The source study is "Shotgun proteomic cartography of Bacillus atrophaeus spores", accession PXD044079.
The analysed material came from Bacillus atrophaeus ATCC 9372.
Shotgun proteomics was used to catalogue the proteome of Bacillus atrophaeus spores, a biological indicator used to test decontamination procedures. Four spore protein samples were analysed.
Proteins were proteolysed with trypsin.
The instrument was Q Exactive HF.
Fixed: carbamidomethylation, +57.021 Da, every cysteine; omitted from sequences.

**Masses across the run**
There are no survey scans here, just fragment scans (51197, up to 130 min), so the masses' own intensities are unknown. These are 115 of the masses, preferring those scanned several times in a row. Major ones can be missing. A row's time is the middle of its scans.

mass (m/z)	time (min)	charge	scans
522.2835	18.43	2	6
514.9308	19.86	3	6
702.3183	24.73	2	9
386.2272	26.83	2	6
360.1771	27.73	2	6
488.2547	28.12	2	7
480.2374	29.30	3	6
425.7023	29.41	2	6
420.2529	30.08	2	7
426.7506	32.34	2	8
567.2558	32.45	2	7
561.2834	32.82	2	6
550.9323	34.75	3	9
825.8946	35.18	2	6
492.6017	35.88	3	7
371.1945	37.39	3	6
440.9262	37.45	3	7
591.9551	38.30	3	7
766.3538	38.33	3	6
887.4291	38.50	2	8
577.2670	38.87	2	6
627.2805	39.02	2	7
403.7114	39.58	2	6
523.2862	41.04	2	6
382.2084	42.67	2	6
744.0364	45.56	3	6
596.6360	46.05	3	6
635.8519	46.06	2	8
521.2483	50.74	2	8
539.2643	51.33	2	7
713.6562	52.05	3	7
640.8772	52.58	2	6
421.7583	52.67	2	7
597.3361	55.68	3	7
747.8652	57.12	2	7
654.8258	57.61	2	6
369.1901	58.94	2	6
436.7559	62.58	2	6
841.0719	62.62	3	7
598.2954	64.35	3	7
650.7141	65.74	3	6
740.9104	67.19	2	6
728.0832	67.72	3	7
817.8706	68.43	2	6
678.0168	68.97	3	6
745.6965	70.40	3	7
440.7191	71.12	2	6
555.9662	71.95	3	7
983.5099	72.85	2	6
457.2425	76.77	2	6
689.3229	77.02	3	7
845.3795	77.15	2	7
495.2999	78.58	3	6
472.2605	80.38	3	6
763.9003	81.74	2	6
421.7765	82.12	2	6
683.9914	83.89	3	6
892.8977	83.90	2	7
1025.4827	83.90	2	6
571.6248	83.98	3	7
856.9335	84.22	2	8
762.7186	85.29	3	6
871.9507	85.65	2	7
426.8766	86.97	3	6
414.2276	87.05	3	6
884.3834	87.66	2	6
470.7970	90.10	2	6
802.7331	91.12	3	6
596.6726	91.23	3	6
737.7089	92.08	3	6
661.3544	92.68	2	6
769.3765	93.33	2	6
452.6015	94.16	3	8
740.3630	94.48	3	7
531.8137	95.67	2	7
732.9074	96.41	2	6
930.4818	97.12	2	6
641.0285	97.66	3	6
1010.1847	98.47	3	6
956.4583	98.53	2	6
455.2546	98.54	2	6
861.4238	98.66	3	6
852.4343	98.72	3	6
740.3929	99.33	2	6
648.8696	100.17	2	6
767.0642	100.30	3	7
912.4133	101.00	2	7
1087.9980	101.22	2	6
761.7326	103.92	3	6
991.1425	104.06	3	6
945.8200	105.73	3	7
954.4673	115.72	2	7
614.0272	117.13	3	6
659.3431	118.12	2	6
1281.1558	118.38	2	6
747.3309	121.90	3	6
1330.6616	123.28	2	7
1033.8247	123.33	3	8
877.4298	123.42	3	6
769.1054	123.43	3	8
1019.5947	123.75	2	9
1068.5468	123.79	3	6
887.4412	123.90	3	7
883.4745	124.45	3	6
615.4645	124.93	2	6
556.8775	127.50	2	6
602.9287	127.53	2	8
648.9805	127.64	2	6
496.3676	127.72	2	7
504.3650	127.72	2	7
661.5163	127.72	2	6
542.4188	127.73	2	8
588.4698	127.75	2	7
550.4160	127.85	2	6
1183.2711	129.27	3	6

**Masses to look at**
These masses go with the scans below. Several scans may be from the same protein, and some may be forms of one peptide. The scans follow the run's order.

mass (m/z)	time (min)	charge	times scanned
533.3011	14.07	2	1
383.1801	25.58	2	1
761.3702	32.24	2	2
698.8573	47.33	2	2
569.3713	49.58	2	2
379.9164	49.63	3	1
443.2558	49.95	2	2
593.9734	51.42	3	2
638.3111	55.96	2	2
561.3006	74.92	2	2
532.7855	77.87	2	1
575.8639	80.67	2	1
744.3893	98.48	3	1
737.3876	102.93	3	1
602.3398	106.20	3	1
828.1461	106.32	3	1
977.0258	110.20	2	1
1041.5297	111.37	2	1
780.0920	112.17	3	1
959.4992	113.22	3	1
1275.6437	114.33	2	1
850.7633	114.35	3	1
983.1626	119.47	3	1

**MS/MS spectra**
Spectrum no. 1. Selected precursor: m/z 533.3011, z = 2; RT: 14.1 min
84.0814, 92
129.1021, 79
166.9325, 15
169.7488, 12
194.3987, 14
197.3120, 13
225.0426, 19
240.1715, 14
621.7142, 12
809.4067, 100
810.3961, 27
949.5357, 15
Proposed peptide: KKPSDSLYK
Conf.: uncertain, 60%
Lower-ranked matches: none close
Protein: N-acetylmuramoyl-L-alanine amidase (BATR1942_06515, A0ABM5LWM4), if the peptide is right
Fragment annotation: 809.4067 -> y7 | 129.1021 -> y1-18 | 240.1715 -> b2-17 | 84.0814 -> Imm-K-17

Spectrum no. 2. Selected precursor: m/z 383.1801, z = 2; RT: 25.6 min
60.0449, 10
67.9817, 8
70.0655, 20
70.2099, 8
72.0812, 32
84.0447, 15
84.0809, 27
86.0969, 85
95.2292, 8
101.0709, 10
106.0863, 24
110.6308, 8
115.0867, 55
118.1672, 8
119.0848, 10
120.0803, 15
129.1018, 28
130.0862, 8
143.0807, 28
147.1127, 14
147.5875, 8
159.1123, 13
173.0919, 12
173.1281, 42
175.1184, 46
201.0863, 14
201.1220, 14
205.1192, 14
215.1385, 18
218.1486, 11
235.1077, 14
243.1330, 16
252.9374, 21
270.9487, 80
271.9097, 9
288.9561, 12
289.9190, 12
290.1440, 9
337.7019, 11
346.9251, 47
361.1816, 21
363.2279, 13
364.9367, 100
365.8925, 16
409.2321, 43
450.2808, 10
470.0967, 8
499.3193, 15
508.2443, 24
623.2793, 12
Proposed peptide: AADFADR
Conf.: secure, 99%
Lower-ranked matches: none close
Protein: N-acetylmuramoyl-L-alanine amidase (BATR1942_06515, A0ABM5LWM4)
Fragment annotation: 175.1184 -> y1 | 290.1440 -> y2 | 361.1816 -> y3 | 508.2443 -> y4 | 623.2793 -> y5 | 143.0807 -> b2 | 115.0867 -> a2 | 120.0803 -> Imm-F

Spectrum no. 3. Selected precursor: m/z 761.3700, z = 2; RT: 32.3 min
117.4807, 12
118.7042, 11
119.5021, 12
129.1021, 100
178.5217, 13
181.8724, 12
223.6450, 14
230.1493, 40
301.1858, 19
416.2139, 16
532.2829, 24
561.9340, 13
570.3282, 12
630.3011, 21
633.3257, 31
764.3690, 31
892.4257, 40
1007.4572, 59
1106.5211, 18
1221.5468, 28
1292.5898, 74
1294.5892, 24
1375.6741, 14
Proposed peptide: TKADVDQMTAAGASR
Conf.: secure, 99%
Lower-ranked matches: none close
Protein: Deoxyribose-phosphate aldolase (deoC, A0ABM5M2S3)
Fragment annotation: 532.2829 -> y6 | 633.3257 -> y7 | 764.3690 -> y8 | 892.4257 -> y9 | 1007.4572 -> y10 | 1106.5211 -> y11 | 1221.5468 -> y12 | 1292.5898 -> y13 | 230.1493 -> b2 | 301.1858 -> b3 | 416.2139 -> b4 | 630.3011 -> b6

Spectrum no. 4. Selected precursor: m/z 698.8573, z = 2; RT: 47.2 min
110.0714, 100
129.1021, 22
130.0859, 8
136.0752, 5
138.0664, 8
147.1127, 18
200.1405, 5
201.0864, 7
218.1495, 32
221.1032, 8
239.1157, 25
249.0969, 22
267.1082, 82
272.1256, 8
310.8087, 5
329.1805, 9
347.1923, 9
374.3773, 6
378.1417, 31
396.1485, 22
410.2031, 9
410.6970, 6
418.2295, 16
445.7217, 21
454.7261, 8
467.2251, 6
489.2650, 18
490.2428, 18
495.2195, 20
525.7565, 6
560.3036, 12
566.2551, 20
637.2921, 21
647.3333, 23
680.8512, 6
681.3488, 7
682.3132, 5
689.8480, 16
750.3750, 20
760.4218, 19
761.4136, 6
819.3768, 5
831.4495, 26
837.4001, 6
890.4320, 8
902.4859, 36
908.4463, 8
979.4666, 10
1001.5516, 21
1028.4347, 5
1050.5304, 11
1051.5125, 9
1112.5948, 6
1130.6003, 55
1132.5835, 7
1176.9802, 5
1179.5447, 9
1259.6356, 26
Proposed peptide: HEEVAALSAAAEAK
Conf.: secure, 99%
Lower-ranked matches: none close
Protein: Pyruvate oxidase (BATR1942_20900, A0ABN3ZHM6)
Fragment annotation: 147.1127 -> y1 | 218.1495 -> y2 | 347.1923 -> y3 | 418.2295 -> y4 | 489.2650 -> y5 | 560.3036 -> y6 | 647.3333 -> y7 | 760.4218 -> y8 | 831.4495 -> y9 | 902.4859 -> y10 | 1001.5516 -> y11 | 1130.6003 -> y12 | 1259.6356 -> y13 | 267.1082 -> b2 | 396.1485 -> b3 | 495.2195 -> b4 | 566.2551 -> b5 | 637.2921 -> b6 | 750.3750 -> b7 | 837.4001 -> b8 | 908.4463 -> b9 | 454.7261 -> b9^2+ | 979.4666 -> b10 | 490.2428 -> b10^2+ | 1050.5304 -> b11 | 525.7565 -> b11^2+ | 1179.5447 -> b12 | 129.1021 -> y1-18 | 130.0859 -> y1-17 | 200.1405 -> y2-18 | 329.1805 -> y3-18 | 1112.5948 -> y12-18 | 249.0969 -> b2-18 | 378.1417 -> b3-18 | 410.2031 -> b8-18^2+ | 890.4320 -> b9-18 | 445.7217 -> b9-18^2+ | 239.1157 -> a2 | 467.2251 -> a4 | 689.8480 -> precursor-18^2+ | 201.0864 -> int. AE | 272.1256 -> int. AAE | 110.0714 -> Imm-H

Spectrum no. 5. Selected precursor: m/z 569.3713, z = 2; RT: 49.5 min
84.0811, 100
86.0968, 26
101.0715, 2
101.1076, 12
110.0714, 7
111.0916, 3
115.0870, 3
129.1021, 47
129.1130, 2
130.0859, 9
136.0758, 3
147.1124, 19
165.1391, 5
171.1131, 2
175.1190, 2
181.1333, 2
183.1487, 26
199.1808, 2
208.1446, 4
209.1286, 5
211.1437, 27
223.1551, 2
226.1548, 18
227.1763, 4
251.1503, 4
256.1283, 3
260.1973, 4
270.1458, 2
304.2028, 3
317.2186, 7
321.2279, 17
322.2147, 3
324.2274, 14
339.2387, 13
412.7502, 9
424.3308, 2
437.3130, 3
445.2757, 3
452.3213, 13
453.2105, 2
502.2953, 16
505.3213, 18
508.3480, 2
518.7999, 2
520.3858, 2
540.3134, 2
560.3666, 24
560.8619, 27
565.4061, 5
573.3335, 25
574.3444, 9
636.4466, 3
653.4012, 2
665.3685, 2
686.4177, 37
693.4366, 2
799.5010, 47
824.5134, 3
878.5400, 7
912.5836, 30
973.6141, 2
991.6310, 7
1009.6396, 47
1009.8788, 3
Proposed peptide: KPIILAGQGLK
Conf.: secure, 99%
Lower-ranked matches: none close
Protein: Pyruvate oxidase (BATR1942_20900, A0ABN3ZHM6)
Fragment annotation: 147.1124 -> y1 | 260.1973 -> y2 | 317.2186 -> y3 | 445.2757 -> y4 | 502.2953 -> y5 | 573.3335 -> y6 | 686.4177 -> y7 | 799.5010 -> y8 | 912.5836 -> y9 | 1009.6396 -> y10 | 505.3213 -> y10^2+ | 226.1548 -> b2 | 339.2387 -> b3 | 452.3213 -> b4 | 565.4061 -> b5 | 636.4466 -> b6 | 878.5400 -> b9 | 991.6310 -> b10 | 129.1021 -> y1-18 | 130.0859 -> y1-17 | 208.1446 -> b2-18 | 209.1286 -> b2-17 | 321.2279 -> b3-18 | 322.2147 -> b3-17 | 973.6141 -> b10-18 | 101.1076 -> a1 | 560.3666 -> precursor-18^2+ | 560.8619 -> precursor-17^2+ | 171.1131 -> int. GL | 183.1487 -> int. PI-28 | 199.1808 -> int. II-28 | 211.1437 -> int. PI | 227.1763 -> int. II | 324.2274 -> int. PII | 437.3130 -> int. PIIL | 508.3480 -> int. PIILA | 84.0811 -> Imm-K-17 | 86.0968 -> Imm-L/I | 101.0715 -> Imm-Q

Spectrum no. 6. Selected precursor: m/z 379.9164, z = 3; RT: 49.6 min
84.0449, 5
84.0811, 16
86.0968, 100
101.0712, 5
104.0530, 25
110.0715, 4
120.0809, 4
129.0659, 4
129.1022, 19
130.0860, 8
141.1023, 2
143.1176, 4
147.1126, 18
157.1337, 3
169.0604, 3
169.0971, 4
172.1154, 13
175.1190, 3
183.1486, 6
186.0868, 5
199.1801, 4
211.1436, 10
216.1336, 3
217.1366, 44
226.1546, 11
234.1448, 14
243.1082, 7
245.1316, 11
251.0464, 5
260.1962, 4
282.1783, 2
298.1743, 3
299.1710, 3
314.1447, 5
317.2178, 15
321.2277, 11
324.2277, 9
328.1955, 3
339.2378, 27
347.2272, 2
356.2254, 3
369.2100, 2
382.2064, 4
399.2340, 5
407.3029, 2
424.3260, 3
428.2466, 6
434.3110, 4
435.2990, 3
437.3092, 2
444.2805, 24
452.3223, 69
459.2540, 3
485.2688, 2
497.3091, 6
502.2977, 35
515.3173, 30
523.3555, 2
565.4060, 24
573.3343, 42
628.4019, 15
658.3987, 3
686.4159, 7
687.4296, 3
Same neutral mass as scan 5, at another charge and at about the same time. Recurring here: that scan's b4, b5, y1, y2, y3, y5, y6 and y7.
Proposed peptide: KPIILAGQGLK
Conf.: secure, 99%
Lower-ranked matches: none close
Protein: Pyruvate oxidase (BATR1942_20900, A0ABN3ZHM6)
Fragment annotation: 147.1126 -> y1 | 260.1962 -> y2 | 317.2178 -> y3 | 502.2977 -> y5 | 573.3343 -> y6 | 686.4159 -> y7 | 226.1546 -> b2 | 339.2378 -> b3 | 452.3223 -> b4 | 565.4060 -> b5 | 129.1022 -> y1-18 | 130.0860 -> y1-17 | 428.2466 -> y4-17 | 485.2688 -> y5-17 | 321.2277 -> b3-18 | 434.3110 -> b4-18 | 435.2990 -> b4-17 | 424.3260 -> a4 | 129.0659 -> int. AG | 183.1486 -> int. PI-28 | 186.0868 -> int. GQ | 211.1436 -> int. PI | 243.1082 -> int. GQG | 299.1710 -> int. QGL | 314.1447 -> int. AGQG | 324.2277 -> int. PII | 437.3092 -> int. PIIL | 84.0449 -> Imm-Q-17 | 84.0811 -> Imm-K-17 | 86.0968 -> Imm-L/I | 101.0712 -> Imm-Q

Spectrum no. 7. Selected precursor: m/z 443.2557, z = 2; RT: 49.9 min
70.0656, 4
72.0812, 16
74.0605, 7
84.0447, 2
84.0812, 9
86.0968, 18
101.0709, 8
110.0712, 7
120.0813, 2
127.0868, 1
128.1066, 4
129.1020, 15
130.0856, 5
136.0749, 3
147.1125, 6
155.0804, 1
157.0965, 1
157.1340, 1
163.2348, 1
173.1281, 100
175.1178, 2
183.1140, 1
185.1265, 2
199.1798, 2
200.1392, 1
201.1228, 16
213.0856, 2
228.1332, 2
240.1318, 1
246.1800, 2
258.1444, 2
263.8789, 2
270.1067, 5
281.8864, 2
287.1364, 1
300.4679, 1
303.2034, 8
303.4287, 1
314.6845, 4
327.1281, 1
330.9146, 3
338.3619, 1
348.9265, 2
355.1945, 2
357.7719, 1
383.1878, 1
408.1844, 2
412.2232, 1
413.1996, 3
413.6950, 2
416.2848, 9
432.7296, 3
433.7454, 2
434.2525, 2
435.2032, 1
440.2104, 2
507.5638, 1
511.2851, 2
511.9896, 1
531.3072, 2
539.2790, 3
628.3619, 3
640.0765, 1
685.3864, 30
Proposed peptide: TVGPDIGVK
Conf.: secure, 99%
Lower-ranked matches: none close
Protein: Deoxyribose-phosphate aldolase (deoC, A0ABM5M2S3)
Fragment annotation: 147.1125 -> y1 | 246.1800 -> y2 | 303.2034 -> y3 | 416.2848 -> y4 | 531.3072 -> y5 | 628.3619 -> y6 | 314.6845 -> y6^2+ | 685.3864 -> y7 | 201.1228 -> b2 | 258.1444 -> b3 | 355.1945 -> b4 | 129.1020 -> y1-18 | 130.0856 -> y1-17 | 183.1140 -> b2-18 | 240.1318 -> b3-18 | 74.0605 -> a1 | 173.1281 -> a2 | 434.2525 -> precursor-18^2+ | 127.0868 -> int. GP-28 | 155.0804 -> int. GP | 157.0965 -> int. VG | 213.0856 -> int. PD | 270.1067 -> int. GPD | 383.1878 -> int. GPDI | 70.0656 -> Imm-P | 72.0812 -> Imm-V | 84.0812 -> Imm-K-17 | 86.0968 -> Imm-L/I

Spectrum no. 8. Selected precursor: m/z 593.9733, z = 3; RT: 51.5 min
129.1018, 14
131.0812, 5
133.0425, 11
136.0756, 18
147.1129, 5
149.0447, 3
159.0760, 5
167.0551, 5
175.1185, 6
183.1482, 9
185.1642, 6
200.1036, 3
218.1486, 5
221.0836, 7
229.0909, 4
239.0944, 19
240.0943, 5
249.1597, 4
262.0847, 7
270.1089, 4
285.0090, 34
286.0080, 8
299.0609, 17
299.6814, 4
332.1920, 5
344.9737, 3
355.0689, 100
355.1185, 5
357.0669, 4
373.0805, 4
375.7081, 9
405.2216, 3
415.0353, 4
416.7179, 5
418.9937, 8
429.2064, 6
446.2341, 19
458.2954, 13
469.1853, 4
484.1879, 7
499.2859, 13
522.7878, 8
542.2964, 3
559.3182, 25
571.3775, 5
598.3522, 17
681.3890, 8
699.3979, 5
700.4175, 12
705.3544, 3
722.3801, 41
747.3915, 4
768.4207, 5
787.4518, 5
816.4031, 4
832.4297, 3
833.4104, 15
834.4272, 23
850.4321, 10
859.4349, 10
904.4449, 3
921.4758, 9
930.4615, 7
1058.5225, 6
Proposed peptide: KEQLVTCAQYINNAK
Conf.: secure, 99%
Lower-ranked matches: none close
Protein: Pyruvate oxidase (BATR1942_20900, A0ABN3ZHM6)
Fragment annotation: 147.1129 -> y1 | 218.1486 -> y2 | 332.1920 -> y3 | 446.2341 -> y4 | 559.3182 -> y5 | 722.3801 -> y6 | 850.4321 -> y7 | 921.4758 -> y8 | 499.2859 -> b4 | 598.3522 -> b5 | 299.6814 -> b5^2+ | 699.3979 -> b6 | 859.4349 -> b7 | 930.4615 -> b8 | 1058.5225 -> b9 | 129.1018 -> y1-18 | 429.2064 -> y4-17 | 542.2964 -> y5-17 | 705.3544 -> y6-17 | 833.4104 -> y7-17 | 904.4449 -> y8-17 | 681.3890 -> b6-18 | 133.0425 -> Imm-C(cam) | 136.0756 -> Imm-Y

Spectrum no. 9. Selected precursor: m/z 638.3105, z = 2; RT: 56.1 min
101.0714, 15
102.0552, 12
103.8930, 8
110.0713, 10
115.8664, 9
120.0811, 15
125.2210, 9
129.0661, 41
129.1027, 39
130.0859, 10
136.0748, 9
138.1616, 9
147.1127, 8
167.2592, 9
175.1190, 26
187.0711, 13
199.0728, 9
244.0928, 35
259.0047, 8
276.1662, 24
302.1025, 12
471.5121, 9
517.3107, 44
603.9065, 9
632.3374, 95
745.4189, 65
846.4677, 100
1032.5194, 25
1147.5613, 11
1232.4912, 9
Proposed peptide: GADGETIDQITR
Conf.: secure, 99%
Lower-ranked matches: none close
Protein: Thymidylate synthase (thyA, A0ABM5LY70)
Fragment annotation: 175.1190 -> y1 | 276.1662 -> y2 | 517.3107 -> y4 | 632.3374 -> y5 | 745.4189 -> y6 | 846.4677 -> y7 | 1147.5613 -> y10 | 129.0661 -> b2 | 244.0928 -> b3 | 101.0714 -> a2 | 187.0711 -> int. AD | 102.0552 -> Imm-E

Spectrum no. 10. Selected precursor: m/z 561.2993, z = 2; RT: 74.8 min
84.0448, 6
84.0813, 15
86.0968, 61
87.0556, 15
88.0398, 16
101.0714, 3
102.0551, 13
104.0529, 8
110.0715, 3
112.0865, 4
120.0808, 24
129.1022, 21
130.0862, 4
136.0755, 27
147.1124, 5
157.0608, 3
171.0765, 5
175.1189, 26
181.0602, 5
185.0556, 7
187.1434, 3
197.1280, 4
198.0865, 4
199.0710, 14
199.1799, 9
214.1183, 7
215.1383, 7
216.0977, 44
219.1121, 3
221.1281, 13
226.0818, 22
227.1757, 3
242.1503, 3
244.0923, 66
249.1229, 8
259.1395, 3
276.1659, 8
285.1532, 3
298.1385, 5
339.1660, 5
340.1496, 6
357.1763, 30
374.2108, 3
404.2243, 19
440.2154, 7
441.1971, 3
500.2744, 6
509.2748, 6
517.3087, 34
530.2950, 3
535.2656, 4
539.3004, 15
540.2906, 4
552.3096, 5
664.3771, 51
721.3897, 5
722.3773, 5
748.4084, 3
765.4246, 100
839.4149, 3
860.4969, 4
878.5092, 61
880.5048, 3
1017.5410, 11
Proposed peptide: NELTFIQTR
Conf.: secure, 99%
Lower-ranked matches: none close
Protein: Pyruvate oxidase (BATR1942_20900, A0ABN3ZHM6)
Fragment annotation: 175.1189 -> y1 | 276.1659 -> y2 | 404.2243 -> y3 | 517.3087 -> y4 | 664.3771 -> y5 | 765.4246 -> y6 | 878.5092 -> y7 | 244.0923 -> b2 | 357.1763 -> b3 | 259.1395 -> y2-17 | 374.2108 -> y6-18^2+ | 860.4969 -> y7-18 | 226.0818 -> b2-18 | 339.1660 -> b3-18 | 340.1496 -> b3-17 | 440.2154 -> b4-18 | 441.1971 -> b4-17 | 87.0556 -> a1 | 216.0977 -> a2 | 187.1434 -> int. LT-28 | 197.1280 -> int. LT-18 | 215.1383 -> int. LT | 221.1281 -> int. TF-28 | 242.1503 -> int. IQ | 249.1229 -> int. TF | 84.0448 -> Imm-E-18 | 86.0968 -> Imm-L/I | 101.0714 -> Imm-Q | 102.0551 -> Imm-E | 112.0865 -> Imm-R-17 | 120.0808 -> Imm-F

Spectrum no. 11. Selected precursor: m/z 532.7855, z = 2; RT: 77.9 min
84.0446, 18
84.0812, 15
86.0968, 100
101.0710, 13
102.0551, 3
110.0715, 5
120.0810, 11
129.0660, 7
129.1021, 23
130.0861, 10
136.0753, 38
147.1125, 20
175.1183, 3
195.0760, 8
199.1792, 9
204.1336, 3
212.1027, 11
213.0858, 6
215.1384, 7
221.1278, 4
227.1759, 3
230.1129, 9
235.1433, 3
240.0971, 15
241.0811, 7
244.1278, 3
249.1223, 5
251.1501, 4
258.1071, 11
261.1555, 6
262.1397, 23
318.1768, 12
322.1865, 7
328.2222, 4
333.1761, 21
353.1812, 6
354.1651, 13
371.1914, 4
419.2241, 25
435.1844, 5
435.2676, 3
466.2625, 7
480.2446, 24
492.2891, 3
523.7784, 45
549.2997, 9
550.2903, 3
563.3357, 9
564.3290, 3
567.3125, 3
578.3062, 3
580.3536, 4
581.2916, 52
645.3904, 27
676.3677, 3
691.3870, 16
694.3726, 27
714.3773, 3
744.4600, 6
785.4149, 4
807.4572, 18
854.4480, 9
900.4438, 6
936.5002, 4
Proposed peptide: QELLTFADK
Conf.: secure, 99%
Lower-ranked matches: none close
Protein: Pyruvate oxidase (BATR1942_20900, A0ABN3ZHM6)
Fragment annotation: 147.1125 -> y1 | 262.1397 -> y2 | 333.1761 -> y3 | 480.2446 -> y4 | 581.2916 -> y5 | 694.3726 -> y6 | 807.4572 -> y7 | 936.5002 -> y8 | 258.1071 -> b2 | 371.1914 -> b3 | 129.1021 -> y1-18 | 130.0861 -> y1-17 | 244.1278 -> y2-18 | 676.3677 -> y6-18 | 240.0971 -> b2-18 | 241.0811 -> b2-17 | 353.1812 -> b3-18 | 354.1651 -> b3-17 | 466.2625 -> b4-18 | 567.3125 -> b5-18 | 714.3773 -> b6-18 | 785.4149 -> b7-18 | 900.4438 -> b8-18 | 101.0710 -> a1 | 230.1129 -> a2 | 523.7784 -> precursor-18^2+ | 199.1792 -> int. LL-28 | 215.1384 -> int. LT | 221.1278 -> int. TF-28 | 227.1759 -> int. LL | 249.1223 -> int. TF | 328.2222 -> int. LLT | 435.1844 -> int. TFAD | 84.0446 -> Imm-E-18 | 84.0812 -> Imm-K-17 | 86.0968 -> Imm-L/I | 102.0551 -> Imm-E | 120.0810 -> Imm-F

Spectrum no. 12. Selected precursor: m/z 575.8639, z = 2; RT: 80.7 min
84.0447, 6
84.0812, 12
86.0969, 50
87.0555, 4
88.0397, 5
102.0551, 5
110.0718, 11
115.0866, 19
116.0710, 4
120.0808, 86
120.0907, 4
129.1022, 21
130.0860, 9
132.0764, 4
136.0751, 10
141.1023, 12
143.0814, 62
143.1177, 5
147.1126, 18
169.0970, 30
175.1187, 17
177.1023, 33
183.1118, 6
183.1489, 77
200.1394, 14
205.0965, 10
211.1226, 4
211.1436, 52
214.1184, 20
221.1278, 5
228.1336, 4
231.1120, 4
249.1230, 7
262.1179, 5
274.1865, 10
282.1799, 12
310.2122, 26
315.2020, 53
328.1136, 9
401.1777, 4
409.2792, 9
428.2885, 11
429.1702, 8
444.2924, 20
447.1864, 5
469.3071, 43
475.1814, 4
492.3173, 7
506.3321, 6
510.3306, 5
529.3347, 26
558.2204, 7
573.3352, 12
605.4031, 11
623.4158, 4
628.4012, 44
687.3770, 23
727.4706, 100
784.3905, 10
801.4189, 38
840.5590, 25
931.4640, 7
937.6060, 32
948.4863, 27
Proposed peptide: AAAPIVVTLPAK
Conf.: secure, 99%
Lower-ranked matches: none close
Protein: Pyruvate oxidase (BATR1942_20900, A0ABN3ZHM6)
Fragment annotation: 147.1126 -> y1 | 315.2020 -> y3 | 428.2885 -> y4 | 529.3347 -> y5 | 628.4012 -> y6 | 727.4706 -> y7 | 840.5590 -> y8 | 937.6060 -> y9 | 469.3071 -> y9^2+ | 143.0814 -> b2 | 214.1184 -> b3 | 129.1022 -> y1-18 | 130.0860 -> y1-17 | 200.1394 -> y2-18 | 115.0866 -> a2 | 141.1023 -> int. AP-28 | 169.0970 -> int. AP | 183.1489 -> int. PI-28 | 211.1436 -> int. PI | 282.1799 -> int. API | 310.2122 -> int. PIV | 409.2792 -> int. PIVV | 510.3306 -> int. PIVVT | 623.4158 -> int. PIVVTL | 84.0812 -> Imm-K-17 | 86.0969 -> Imm-L/I
Probably mixed in: GFFNNEGIVR, charge 2, m/z 576.79; its peaks: 175.1187 -> y1 | 205.0965 -> b2 | 274.1865 -> y2 | 444.2924 -> y4 | 573.3352 -> y5 | 687.3770 -> y6 | 801.4189 -> y7 | 948.4863 -> y8

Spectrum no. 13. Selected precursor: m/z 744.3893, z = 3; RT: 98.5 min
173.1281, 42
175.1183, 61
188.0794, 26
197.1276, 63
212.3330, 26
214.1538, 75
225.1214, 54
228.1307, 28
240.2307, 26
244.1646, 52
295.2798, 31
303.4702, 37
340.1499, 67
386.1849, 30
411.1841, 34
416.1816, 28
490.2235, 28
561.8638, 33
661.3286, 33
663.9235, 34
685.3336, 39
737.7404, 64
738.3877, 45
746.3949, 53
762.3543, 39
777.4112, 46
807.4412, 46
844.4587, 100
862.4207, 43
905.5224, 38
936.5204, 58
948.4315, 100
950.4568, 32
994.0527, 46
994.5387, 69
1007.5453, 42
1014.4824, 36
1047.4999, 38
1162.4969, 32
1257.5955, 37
Proposed peptide: unknown

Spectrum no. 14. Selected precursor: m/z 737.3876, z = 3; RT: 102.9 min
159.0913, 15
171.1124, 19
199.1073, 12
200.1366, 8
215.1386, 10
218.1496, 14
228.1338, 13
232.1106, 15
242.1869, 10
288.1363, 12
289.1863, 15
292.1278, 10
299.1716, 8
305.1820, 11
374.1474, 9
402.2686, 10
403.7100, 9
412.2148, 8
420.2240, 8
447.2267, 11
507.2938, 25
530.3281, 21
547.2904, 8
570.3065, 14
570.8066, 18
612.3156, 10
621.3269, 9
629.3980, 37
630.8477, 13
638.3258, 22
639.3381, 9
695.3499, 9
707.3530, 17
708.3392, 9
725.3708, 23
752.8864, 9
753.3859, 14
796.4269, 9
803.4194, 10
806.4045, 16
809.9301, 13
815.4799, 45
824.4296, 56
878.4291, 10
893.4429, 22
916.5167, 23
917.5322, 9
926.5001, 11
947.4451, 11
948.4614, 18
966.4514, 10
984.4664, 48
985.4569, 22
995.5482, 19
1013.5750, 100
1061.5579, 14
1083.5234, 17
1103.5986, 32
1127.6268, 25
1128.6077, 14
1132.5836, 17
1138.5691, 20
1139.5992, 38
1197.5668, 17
Proposed peptide: KYQFASVCVNPTWVQLAAK
Conf.: secure, 99%
Lower-ranked matches: none close
Protein: Deoxyribose-phosphate aldolase (deoC, A0ABM5M2S3)
Fragment annotation: 218.1496 -> y2 | 289.1863 -> y3 | 402.2686 -> y4 | 530.3281 -> y5 | 629.3980 -> y6 | 815.4799 -> y7 | 916.5167 -> y8 | 1013.5750 -> y9 | 507.2938 -> y9^2+ | 1127.6268 -> y10 | 420.2240 -> b3 | 638.3258 -> b5 | 725.3708 -> b6 | 824.4296 -> b7 | 984.4664 -> b8 | 1083.5234 -> b9 | 1197.5668 -> b10 | 995.5482 -> y9-18 | 707.3530 -> b6-18 | 708.3392 -> b6-17 | 806.4045 -> b7-18 | 403.7100 -> b7-18^2+ | 966.4514 -> b8-18 | 171.1124 -> int. PT-28 | 199.1073 -> int. PT | 228.1338 -> int. VQ | 288.1363 -> int. TW | 292.1278 -> int. YQ | 374.1474 -> int. CVN | 612.3156 -> int. PTWVQ | 159.0913 -> Imm-W

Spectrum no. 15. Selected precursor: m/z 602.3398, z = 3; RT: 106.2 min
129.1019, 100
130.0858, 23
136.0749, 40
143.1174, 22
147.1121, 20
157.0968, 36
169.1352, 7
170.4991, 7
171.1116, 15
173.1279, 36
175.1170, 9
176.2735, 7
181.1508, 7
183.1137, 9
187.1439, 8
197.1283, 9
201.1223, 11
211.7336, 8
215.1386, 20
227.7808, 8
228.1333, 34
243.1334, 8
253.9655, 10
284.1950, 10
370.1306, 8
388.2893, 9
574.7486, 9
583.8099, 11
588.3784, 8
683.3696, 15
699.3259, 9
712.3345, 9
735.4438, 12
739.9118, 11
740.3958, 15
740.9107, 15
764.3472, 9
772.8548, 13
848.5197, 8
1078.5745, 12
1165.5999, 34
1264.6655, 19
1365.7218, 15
Proposed peptide: GVAVLTVSDDLFAEKIK
Conf.: secure, 99%
Lower-ranked matches: none close
Protein: Pyruvate oxidase (BATR1942_20900, A0ABN3ZHM6)
Fragment annotation: 147.1121 -> y1 | 388.2893 -> y3 | 588.3784 -> y5 | 735.4438 -> y6 | 848.5197 -> y7 | 1078.5745 -> y9 | 1165.5999 -> y10 | 1264.6655 -> y11 | 1365.7218 -> y12 | 683.3696 -> y12^2+ | 739.9118 -> y13^2+ | 157.0968 -> b2 | 228.1333 -> b3 | 130.0858 -> y1-17 | 129.1019 -> a2 | 143.1174 -> int. VA-28 | 171.1116 -> int. VA | 173.1279 -> int. TV-28 | 183.1137 -> int. TV-18 | 187.1439 -> int. LT-28 | 197.1283 -> int. LT-18 | 201.1223 -> int. TV | 215.1386 -> int. LT | 284.1950 -> int. AVL

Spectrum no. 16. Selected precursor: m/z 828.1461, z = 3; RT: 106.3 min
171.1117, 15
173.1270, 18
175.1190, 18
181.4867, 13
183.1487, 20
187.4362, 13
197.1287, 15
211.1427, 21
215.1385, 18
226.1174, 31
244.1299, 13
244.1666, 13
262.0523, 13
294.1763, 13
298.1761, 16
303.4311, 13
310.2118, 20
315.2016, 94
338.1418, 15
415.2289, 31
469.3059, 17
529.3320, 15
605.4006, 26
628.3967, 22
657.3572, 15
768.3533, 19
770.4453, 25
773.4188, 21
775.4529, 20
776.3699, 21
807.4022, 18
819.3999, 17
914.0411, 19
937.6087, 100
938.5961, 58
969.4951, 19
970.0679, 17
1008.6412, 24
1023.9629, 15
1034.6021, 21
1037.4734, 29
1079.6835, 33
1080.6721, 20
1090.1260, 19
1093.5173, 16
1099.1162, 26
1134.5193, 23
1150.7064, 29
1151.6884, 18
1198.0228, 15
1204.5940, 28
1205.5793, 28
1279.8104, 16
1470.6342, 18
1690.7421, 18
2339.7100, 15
Relative to scan 12, this peptide measures about 1331.70 Da heavier. Recurring here: scan 12's y3, y5, y6, y9 and y9^2+.
Proposed peptide: SAKQELLTFADKAAAPIVVTLPAK
Conf.: probable, 90%
Lower-ranked matches: none close
Protein: Pyruvate oxidase (BATR1942_20900, A0ABN3ZHM6)
Fragment annotation: 315.2016 -> y3 | 529.3320 -> y5 | 628.3967 -> y6 | 937.6087 -> y9 | 469.3059 -> y9^2+ | 1008.6412 -> y10 | 1079.6835 -> y11 | 1150.7064 -> y12 | 970.0679 -> y19^2+ | 1034.6021 -> y20^2+ | 775.4529 -> y22^3+ | 415.2289 -> b4 | 657.3572 -> b6 | 770.4453 -> b7 | 773.4188 -> b15^2+ | 298.1761 -> y3-17 | 1090.1260 -> y21-17^2+ | 310.2118 -> int. PIV

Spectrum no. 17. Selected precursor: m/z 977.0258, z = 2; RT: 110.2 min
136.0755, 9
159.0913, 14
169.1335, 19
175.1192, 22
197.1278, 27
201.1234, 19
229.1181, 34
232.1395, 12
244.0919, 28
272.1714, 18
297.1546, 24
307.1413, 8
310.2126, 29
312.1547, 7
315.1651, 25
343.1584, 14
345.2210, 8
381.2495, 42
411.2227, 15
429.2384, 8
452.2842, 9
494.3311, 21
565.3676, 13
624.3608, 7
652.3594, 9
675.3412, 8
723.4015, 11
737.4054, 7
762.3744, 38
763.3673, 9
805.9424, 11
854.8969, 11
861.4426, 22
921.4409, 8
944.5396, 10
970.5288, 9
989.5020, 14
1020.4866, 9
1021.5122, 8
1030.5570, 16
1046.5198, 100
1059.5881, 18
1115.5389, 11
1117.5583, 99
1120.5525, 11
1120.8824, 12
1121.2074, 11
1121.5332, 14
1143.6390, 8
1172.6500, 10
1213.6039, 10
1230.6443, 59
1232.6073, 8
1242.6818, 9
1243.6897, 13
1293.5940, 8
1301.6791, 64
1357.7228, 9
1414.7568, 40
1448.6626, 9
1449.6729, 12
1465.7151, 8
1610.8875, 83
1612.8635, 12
Proposed peptide: ADGVPVLAIAGQVSSNEIGR
Conf.: secure, 99%
Lower-ranked matches: none close
Protein: Pyruvate oxidase (BATR1942_20900, A0ABN3ZHM6)
Fragment annotation: 175.1192 -> y1 | 232.1395 -> y2 | 345.2210 -> y3 | 675.3412 -> y6 | 762.3744 -> y7 | 861.4426 -> y8 | 989.5020 -> y9 | 1046.5198 -> y10 | 1117.5583 -> y11 | 1230.6443 -> y12 | 1301.6791 -> y13 | 1414.7568 -> y14 | 1610.8875 -> y16 | 805.9424 -> y16^2+ | 244.0919 -> b3 | 343.1584 -> b4 | 652.3594 -> b7 | 723.4015 -> b8 | 1213.6039 -> y12-17 | 315.1651 -> a4 | 169.1335 -> int. VP-28 | 197.1278 -> int. VP | 310.2126 -> int. PVL | 381.2495 -> int. PVLA | 494.3311 -> int. PVLAI | 565.3676 -> int. PVLAIA

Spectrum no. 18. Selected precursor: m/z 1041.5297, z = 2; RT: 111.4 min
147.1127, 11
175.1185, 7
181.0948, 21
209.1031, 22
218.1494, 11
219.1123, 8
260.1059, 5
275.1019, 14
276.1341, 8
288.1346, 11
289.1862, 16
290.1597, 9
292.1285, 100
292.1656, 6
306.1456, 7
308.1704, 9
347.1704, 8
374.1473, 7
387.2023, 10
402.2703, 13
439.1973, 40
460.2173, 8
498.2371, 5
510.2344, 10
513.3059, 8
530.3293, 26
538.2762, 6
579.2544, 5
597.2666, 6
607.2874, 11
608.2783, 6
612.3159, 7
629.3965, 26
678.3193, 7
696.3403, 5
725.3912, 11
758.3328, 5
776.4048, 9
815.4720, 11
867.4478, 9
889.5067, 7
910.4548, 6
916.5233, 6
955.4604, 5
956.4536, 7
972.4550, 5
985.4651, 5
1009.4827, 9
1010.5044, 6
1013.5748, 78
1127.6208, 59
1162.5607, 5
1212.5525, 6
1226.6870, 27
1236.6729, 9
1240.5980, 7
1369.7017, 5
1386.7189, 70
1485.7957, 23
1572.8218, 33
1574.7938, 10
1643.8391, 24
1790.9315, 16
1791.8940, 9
Relative to scan 14, this peptide measures about 128.10 Da lighter. Recurring here: scan 14's y3, y4, y5, y6, y7, y8, y9 and y10. Shifted by that mass: scan 14's b3 to 292.1285 (b2 here), b5 to 510.2344 (b4 here), b6 to 597.2666 (b5 here), b7 to 696.3403 (b6 here).
Proposed peptide: YQFASVCVNPTWVQLAAK
Conf.: secure, 99%
Lower-ranked matches: none close
Protein: Deoxyribose-phosphate aldolase (deoC, A0ABM5M2S3)
Fragment annotation: 147.1127 -> y1 | 218.1494 -> y2 | 289.1862 -> y3 | 402.2703 -> y4 | 530.3293 -> y5 | 629.3965 -> y6 | 815.4720 -> y7 | 916.5233 -> y8 | 1013.5748 -> y9 | 1127.6208 -> y10 | 1226.6870 -> y11 | 1386.7189 -> y12 | 1485.7957 -> y13 | 1572.8218 -> y14 | 1790.9315 -> y16 | 292.1285 -> b2 | 439.1973 -> b3 | 510.2344 -> b4 | 597.2666 -> b5 | 696.3403 -> b6 | 513.3059 -> y5-17 | 1369.7017 -> y12-17 | 275.1019 -> b2-17 | 579.2544 -> b5-18 | 678.3193 -> b6-18 | 219.1123 -> int. FA | 260.1059 -> int. VC | 276.1341 -> int. QF | 288.1346 -> int. TW | 306.1456 -> int. FAS | 347.1704 -> int. QFA | 374.1473 -> int. CVN | 387.2023 -> int. TWV | 612.3159 -> int. PTWVQ

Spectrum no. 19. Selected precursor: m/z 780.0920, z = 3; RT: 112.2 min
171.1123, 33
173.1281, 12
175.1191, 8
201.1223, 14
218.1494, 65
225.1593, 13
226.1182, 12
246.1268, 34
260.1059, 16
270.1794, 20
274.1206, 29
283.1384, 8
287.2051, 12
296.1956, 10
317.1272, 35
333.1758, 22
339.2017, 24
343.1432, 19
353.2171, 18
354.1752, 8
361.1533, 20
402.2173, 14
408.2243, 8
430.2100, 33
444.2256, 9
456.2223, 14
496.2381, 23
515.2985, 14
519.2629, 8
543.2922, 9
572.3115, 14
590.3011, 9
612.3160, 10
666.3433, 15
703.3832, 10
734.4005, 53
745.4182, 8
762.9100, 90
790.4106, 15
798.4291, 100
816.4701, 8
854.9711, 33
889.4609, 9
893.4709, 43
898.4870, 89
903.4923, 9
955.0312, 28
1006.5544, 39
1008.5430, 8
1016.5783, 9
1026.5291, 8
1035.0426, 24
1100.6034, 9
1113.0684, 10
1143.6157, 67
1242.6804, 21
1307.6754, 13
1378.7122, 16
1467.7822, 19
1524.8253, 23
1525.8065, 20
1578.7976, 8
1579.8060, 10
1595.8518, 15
Proposed peptide: IGVCLSIAGPGAVHLLNGLYDAK
Conf.: secure, 99%
Lower-ranked matches: none close
Protein: Pyruvate oxidase (BATR1942_20900, A0ABN3ZHM6)
Fragment annotation: 218.1494 -> y2 | 333.1758 -> y3 | 496.2381 -> y4 | 666.3433 -> y6 | 893.4709 -> y8 | 1006.5544 -> y9 | 1143.6157 -> y10 | 572.3115 -> y10^2+ | 1242.6804 -> y11 | 1467.7822 -> y14 | 734.4005 -> y14^2+ | 1524.8253 -> y15 | 762.9100 -> y15^2+ | 1595.8518 -> y16 | 798.4291 -> y16^2+ | 854.9711 -> y17^2+ | 898.4870 -> y18^2+ | 955.0312 -> y19^2+ | 1035.0426 -> y20^2+ | 171.1123 -> b2 | 270.1794 -> b3 | 430.2100 -> b4 | 543.2922 -> b5 | 201.1223 -> y2-17 | 1026.5291 -> y20-17^2+ | 612.3160 -> b6-18 | 402.2173 -> a4 | 515.2985 -> a5 | 226.1182 -> int. AGP | 246.1268 -> int. CL-28 | 260.1059 -> int. VC | 274.1206 -> int. CL | 283.1384 -> int. AGPG | 317.1272 -> int. GVC | 339.2017 -> int. IAGP | 343.1432 -> int. CLS-18 | 361.1533 -> int. CLS

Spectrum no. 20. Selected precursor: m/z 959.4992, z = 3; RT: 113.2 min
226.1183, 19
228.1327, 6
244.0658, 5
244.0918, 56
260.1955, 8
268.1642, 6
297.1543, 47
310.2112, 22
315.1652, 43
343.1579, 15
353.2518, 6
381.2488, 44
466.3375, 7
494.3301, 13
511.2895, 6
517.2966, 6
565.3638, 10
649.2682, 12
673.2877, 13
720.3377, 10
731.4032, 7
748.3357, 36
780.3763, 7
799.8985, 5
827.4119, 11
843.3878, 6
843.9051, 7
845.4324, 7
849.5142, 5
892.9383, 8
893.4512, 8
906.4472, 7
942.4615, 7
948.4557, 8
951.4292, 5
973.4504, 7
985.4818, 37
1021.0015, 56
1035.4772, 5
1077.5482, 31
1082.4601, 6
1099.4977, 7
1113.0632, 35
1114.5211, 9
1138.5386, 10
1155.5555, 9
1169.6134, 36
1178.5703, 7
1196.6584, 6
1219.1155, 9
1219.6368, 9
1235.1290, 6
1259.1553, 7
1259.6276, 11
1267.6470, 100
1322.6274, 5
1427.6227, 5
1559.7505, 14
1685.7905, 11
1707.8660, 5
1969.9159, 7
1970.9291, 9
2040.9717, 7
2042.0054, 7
Against scan 17, this peptide measures about 923.44 Da heavier. Recurring here: that scan's b3 and b4. Moved by the same mass, divided by the ion's charge: scan 17's y7 to 1685.7905 (y14 here), y11 to 2040.9717 (y18 here), y16^2+ to 1267.6470 (y23^2+ here).
Proposed peptide: ADGVPVLAIAGQVSSNEIGRDYFQEIK
Conf.: secure, 99%
Lower-ranked matches: none close
Protein: Pyruvate oxidase (BATR1942_20900, A0ABN3ZHM6)
Fragment annotation: 260.1955 -> y2 | 517.2966 -> y4 | 942.4615 -> y7 | 799.8985 -> y13^2+ | 1685.7905 -> y14 | 892.9383 -> y15^2+ | 985.4818 -> y17^2+ | 2040.9717 -> y18 | 1021.0015 -> y18^2+ | 1077.5482 -> y19^2+ | 1113.0632 -> y20^2+ | 1169.6134 -> y21^2+ | 1219.1155 -> y22^2+ | 1267.6470 -> y23^2+ | 244.0918 -> b3 | 343.1579 -> b4 | 1138.5386 -> y9-17 | 948.4557 -> y16-17^2+ | 1259.1553 -> y23-17^2+ | 315.1652 -> a4 | 228.1327 -> int. QV | 310.2112 -> int. PVL | 381.2488 -> int. PVLA | 494.3301 -> int. PVLAI

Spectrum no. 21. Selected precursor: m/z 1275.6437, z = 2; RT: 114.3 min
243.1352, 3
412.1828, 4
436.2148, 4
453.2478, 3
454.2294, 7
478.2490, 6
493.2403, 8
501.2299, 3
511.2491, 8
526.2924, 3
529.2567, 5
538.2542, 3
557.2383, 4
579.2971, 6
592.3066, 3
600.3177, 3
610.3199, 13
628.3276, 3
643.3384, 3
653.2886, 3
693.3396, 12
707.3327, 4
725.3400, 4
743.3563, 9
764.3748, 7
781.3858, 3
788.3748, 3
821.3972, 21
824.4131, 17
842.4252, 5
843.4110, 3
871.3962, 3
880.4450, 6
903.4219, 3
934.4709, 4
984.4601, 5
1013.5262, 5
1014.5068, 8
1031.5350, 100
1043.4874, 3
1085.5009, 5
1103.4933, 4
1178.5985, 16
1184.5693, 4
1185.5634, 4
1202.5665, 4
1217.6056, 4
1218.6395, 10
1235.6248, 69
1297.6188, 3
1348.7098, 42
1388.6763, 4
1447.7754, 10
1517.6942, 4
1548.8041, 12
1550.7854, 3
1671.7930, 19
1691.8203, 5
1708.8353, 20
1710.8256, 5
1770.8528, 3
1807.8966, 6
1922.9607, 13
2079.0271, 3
Proposed peptide: ELAGTGVDVCTVIGFPLGANTTETK
Conf.: secure, 99%
Lower-ranked matches: none close
Protein: Deoxyribose-phosphate aldolase (deoC, A0ABM5M2S3)
Fragment annotation: 478.2490 -> y4 | 579.2971 -> y5 | 693.3396 -> y6 | 764.3748 -> y7 | 821.3972 -> y8 | 934.4709 -> y9 | 1031.5350 -> y10 | 1178.5985 -> y11 | 1235.6248 -> y12 | 1348.7098 -> y13 | 1447.7754 -> y14 | 1548.8041 -> y15 | 1708.8353 -> y16 | 1807.8966 -> y17 | 1922.9607 -> y18 | 2079.0271 -> y20 | 243.1352 -> b2 | 529.2567 -> b6 | 628.3276 -> b7 | 743.3563 -> b8 | 842.4252 -> b9 | 1103.4933 -> b11 | 1202.5665 -> b12 | 1013.5262 -> y10-18 | 1014.5068 -> y10-17 | 1217.6056 -> y12-18 | 1691.8203 -> y16-17 | 454.2294 -> b5-18 | 511.2491 -> b6-18 | 610.3199 -> b7-18 | 725.3400 -> b8-18 | 824.4131 -> b9-18 | 1085.5009 -> b11-18 | 1184.5693 -> b12-18 | 1185.5634 -> b12-18 isotope

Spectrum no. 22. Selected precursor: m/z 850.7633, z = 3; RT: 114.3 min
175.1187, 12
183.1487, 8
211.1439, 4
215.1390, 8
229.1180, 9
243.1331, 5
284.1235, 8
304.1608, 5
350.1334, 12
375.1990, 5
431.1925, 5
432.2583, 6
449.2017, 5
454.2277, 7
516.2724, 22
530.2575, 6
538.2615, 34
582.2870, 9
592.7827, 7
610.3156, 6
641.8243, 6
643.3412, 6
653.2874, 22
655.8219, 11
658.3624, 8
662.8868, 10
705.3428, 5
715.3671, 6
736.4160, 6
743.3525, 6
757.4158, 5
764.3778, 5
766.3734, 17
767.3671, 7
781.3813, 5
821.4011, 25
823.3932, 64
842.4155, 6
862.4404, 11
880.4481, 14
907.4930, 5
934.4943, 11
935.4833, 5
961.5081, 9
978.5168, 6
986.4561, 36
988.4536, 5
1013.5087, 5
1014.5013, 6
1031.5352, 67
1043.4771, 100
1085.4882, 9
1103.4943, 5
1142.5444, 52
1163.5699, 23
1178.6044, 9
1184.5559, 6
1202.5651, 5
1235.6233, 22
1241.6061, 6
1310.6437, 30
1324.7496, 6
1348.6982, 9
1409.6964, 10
Same neutral mass as scan 21, at another charge and at about the same time. Recurring here: scan 21's b11, b12, y7, y8, y10, y11, y12 and y13.
Proposed peptide: ELAGTGVDVCTVIGFPLGANTTETK
Conf.: probable, 90%
Lower-ranked matches: none close
Protein: Deoxyribose-phosphate aldolase (deoC, A0ABM5M2S3)
Fragment annotation: 764.3778 -> y7 | 821.4011 -> y8 | 934.4943 -> y9 | 1031.5352 -> y10 | 516.2724 -> y10^2+ | 1178.6044 -> y11 | 1235.6233 -> y12 | 1348.6982 -> y13 | 243.1331 -> b2 | 743.3525 -> b8 | 842.4155 -> b9 | 1103.4943 -> b11 | 1202.5651 -> b12 | 1013.5087 -> y10-18 | 1014.5013 -> y10-17 | 454.2277 -> b5-18 | 610.3156 -> b7-18 | 1085.4882 -> b11-18 | 1184.5559 -> b12-18 | 215.1390 -> a2

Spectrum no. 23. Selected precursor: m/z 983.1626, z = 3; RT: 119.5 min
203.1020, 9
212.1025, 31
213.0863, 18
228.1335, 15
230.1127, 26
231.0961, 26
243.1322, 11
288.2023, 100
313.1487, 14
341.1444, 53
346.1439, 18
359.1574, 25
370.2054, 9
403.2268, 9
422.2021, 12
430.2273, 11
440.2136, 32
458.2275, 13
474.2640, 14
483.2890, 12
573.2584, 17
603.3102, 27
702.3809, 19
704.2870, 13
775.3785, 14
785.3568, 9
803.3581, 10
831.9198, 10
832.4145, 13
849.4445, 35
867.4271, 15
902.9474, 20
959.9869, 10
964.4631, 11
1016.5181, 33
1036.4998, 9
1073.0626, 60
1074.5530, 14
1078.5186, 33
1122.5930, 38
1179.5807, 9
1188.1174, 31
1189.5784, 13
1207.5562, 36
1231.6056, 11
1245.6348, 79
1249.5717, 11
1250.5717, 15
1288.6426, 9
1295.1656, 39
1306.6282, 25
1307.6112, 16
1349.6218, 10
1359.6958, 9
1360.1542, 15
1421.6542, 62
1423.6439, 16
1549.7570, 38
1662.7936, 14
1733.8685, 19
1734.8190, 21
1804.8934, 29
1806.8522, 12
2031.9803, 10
Proposed peptide: GATEVDMVINIAALKDVENDFVEADIR
Conf.: secure, 99%
Lower-ranked matches: none close
Protein: Deoxyribose-phosphate aldolase (deoC, A0ABM5M2S3)
Fragment annotation: 288.2023 -> y2 | 403.2268 -> y3 | 474.2640 -> y4 | 603.3102 -> y5 | 702.3809 -> y6 | 849.4445 -> y7 | 964.4631 -> y8 | 1078.5186 -> y9 | 1207.5562 -> y10 | 1306.6282 -> y11 | 1421.6542 -> y12 | 1549.7570 -> y13 | 775.3785 -> y13^2+ | 831.9198 -> y14^2+ | 1733.8685 -> y15 | 867.4271 -> y15^2+ | 1804.8934 -> y16 | 902.9474 -> y16^2+ | 1016.5181 -> y18^2+ | 1073.0626 -> y19^2+ | 1122.5930 -> y20^2+ | 1188.1174 -> y21^2+ | 1245.6348 -> y22^2+ | 1295.1656 -> y23^2+ | 1359.6958 -> y24^2+ | 230.1127 -> b3 | 359.1574 -> b4 | 458.2275 -> b5 | 573.2584 -> b6 | 704.2870 -> b7 | 803.3581 -> b8 | 832.4145 -> y7-17 | 212.1025 -> b3-18 | 341.1444 -> b4-18 | 440.2136 -> b5-18 | 785.3568 -> b8-18 | 430.2273 -> a5 | 203.1020 -> int. TE-28 | 213.0863 -> int. TE-18 | 228.1335 -> int. IN | 231.0961 -> int. TE | 346.1439 -> int. VDM | 370.2054 -> int. NIAA

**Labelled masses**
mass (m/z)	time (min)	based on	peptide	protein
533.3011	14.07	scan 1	KKPSDSLYK (uncertain)	N-acetylmuramoyl-L-alanine amidase (A0ABM5LWM4), if the peptide is right
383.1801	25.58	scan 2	AADFADR	N-acetylmuramoyl-L-alanine amidase (A0ABM5LWM4)
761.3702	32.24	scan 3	TKADVDQMTAAGASR	deoC
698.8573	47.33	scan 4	HEEVAALSAAAEAK	Pyruvate oxidase (A0ABN3ZHM6)
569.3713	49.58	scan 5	KPIILAGQGLK	Pyruvate oxidase (A0ABN3ZHM6)
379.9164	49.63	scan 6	KPIILAGQGLK	Pyruvate oxidase (A0ABN3ZHM6)
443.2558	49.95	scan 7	TVGPDIGVK	deoC
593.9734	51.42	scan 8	KEQLVTCAQYINNAK	Pyruvate oxidase (A0ABN3ZHM6)
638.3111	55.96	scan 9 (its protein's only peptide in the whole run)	GADGETIDQITR	thyA (rests on one peptide)
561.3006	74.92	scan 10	NELTFIQTR	Pyruvate oxidase (A0ABN3ZHM6)
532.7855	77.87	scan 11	QELLTFADK	Pyruvate oxidase (A0ABN3ZHM6)
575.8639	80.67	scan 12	AAAPIVVTLPAK	Pyruvate oxidase (A0ABN3ZHM6)
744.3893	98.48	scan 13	unassigned	-
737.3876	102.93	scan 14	KYQFASVCVNPTWVQLAAK	deoC
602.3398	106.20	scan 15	GVAVLTVSDDLFAEKIK	Pyruvate oxidase (A0ABN3ZHM6)
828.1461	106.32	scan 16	SAKQELLTFADKAAAPIVVTLPAK	Pyruvate oxidase (A0ABN3ZHM6)
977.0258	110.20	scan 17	ADGVPVLAIAGQVSSNEIGR	Pyruvate oxidase (A0ABN3ZHM6)
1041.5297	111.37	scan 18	YQFASVCVNPTWVQLAAK	deoC
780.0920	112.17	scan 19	IGVCLSIAGPGAVHLLNGLYDAK	Pyruvate oxidase (A0ABN3ZHM6)
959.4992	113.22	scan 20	ADGVPVLAIAGQVSSNEIGRDYFQEIK	Pyruvate oxidase (A0ABN3ZHM6)
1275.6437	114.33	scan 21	ELAGTGVDVCTVIGFPLGANTTETK	deoC
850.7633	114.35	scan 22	ELAGTGVDVCTVIGFPLGANTTETK	deoC
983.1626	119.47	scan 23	GATEVDMVINIAALKDVENDFVEADIR	deoC

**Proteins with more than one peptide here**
- Scans 3, 7, 14, 18, 21, 22 and 23: 6 peptides of Deoxyribose-phosphate aldolase (deoC, A0ABM5M2S3). These scans cover residues 29-72, 83-109, 172-180 and 187-201 of its 222 residues.
- Scans 4, 5, 6, 8, 10, 11, 12, 15, 16, 17, 19 and 20: 11 peptides of Pyruvate oxidase (BATR1942_20900, A0ABN3ZHM6). These scans cover residues 42-64, 69-118, 155-171 and 190-239 of its 573 residues.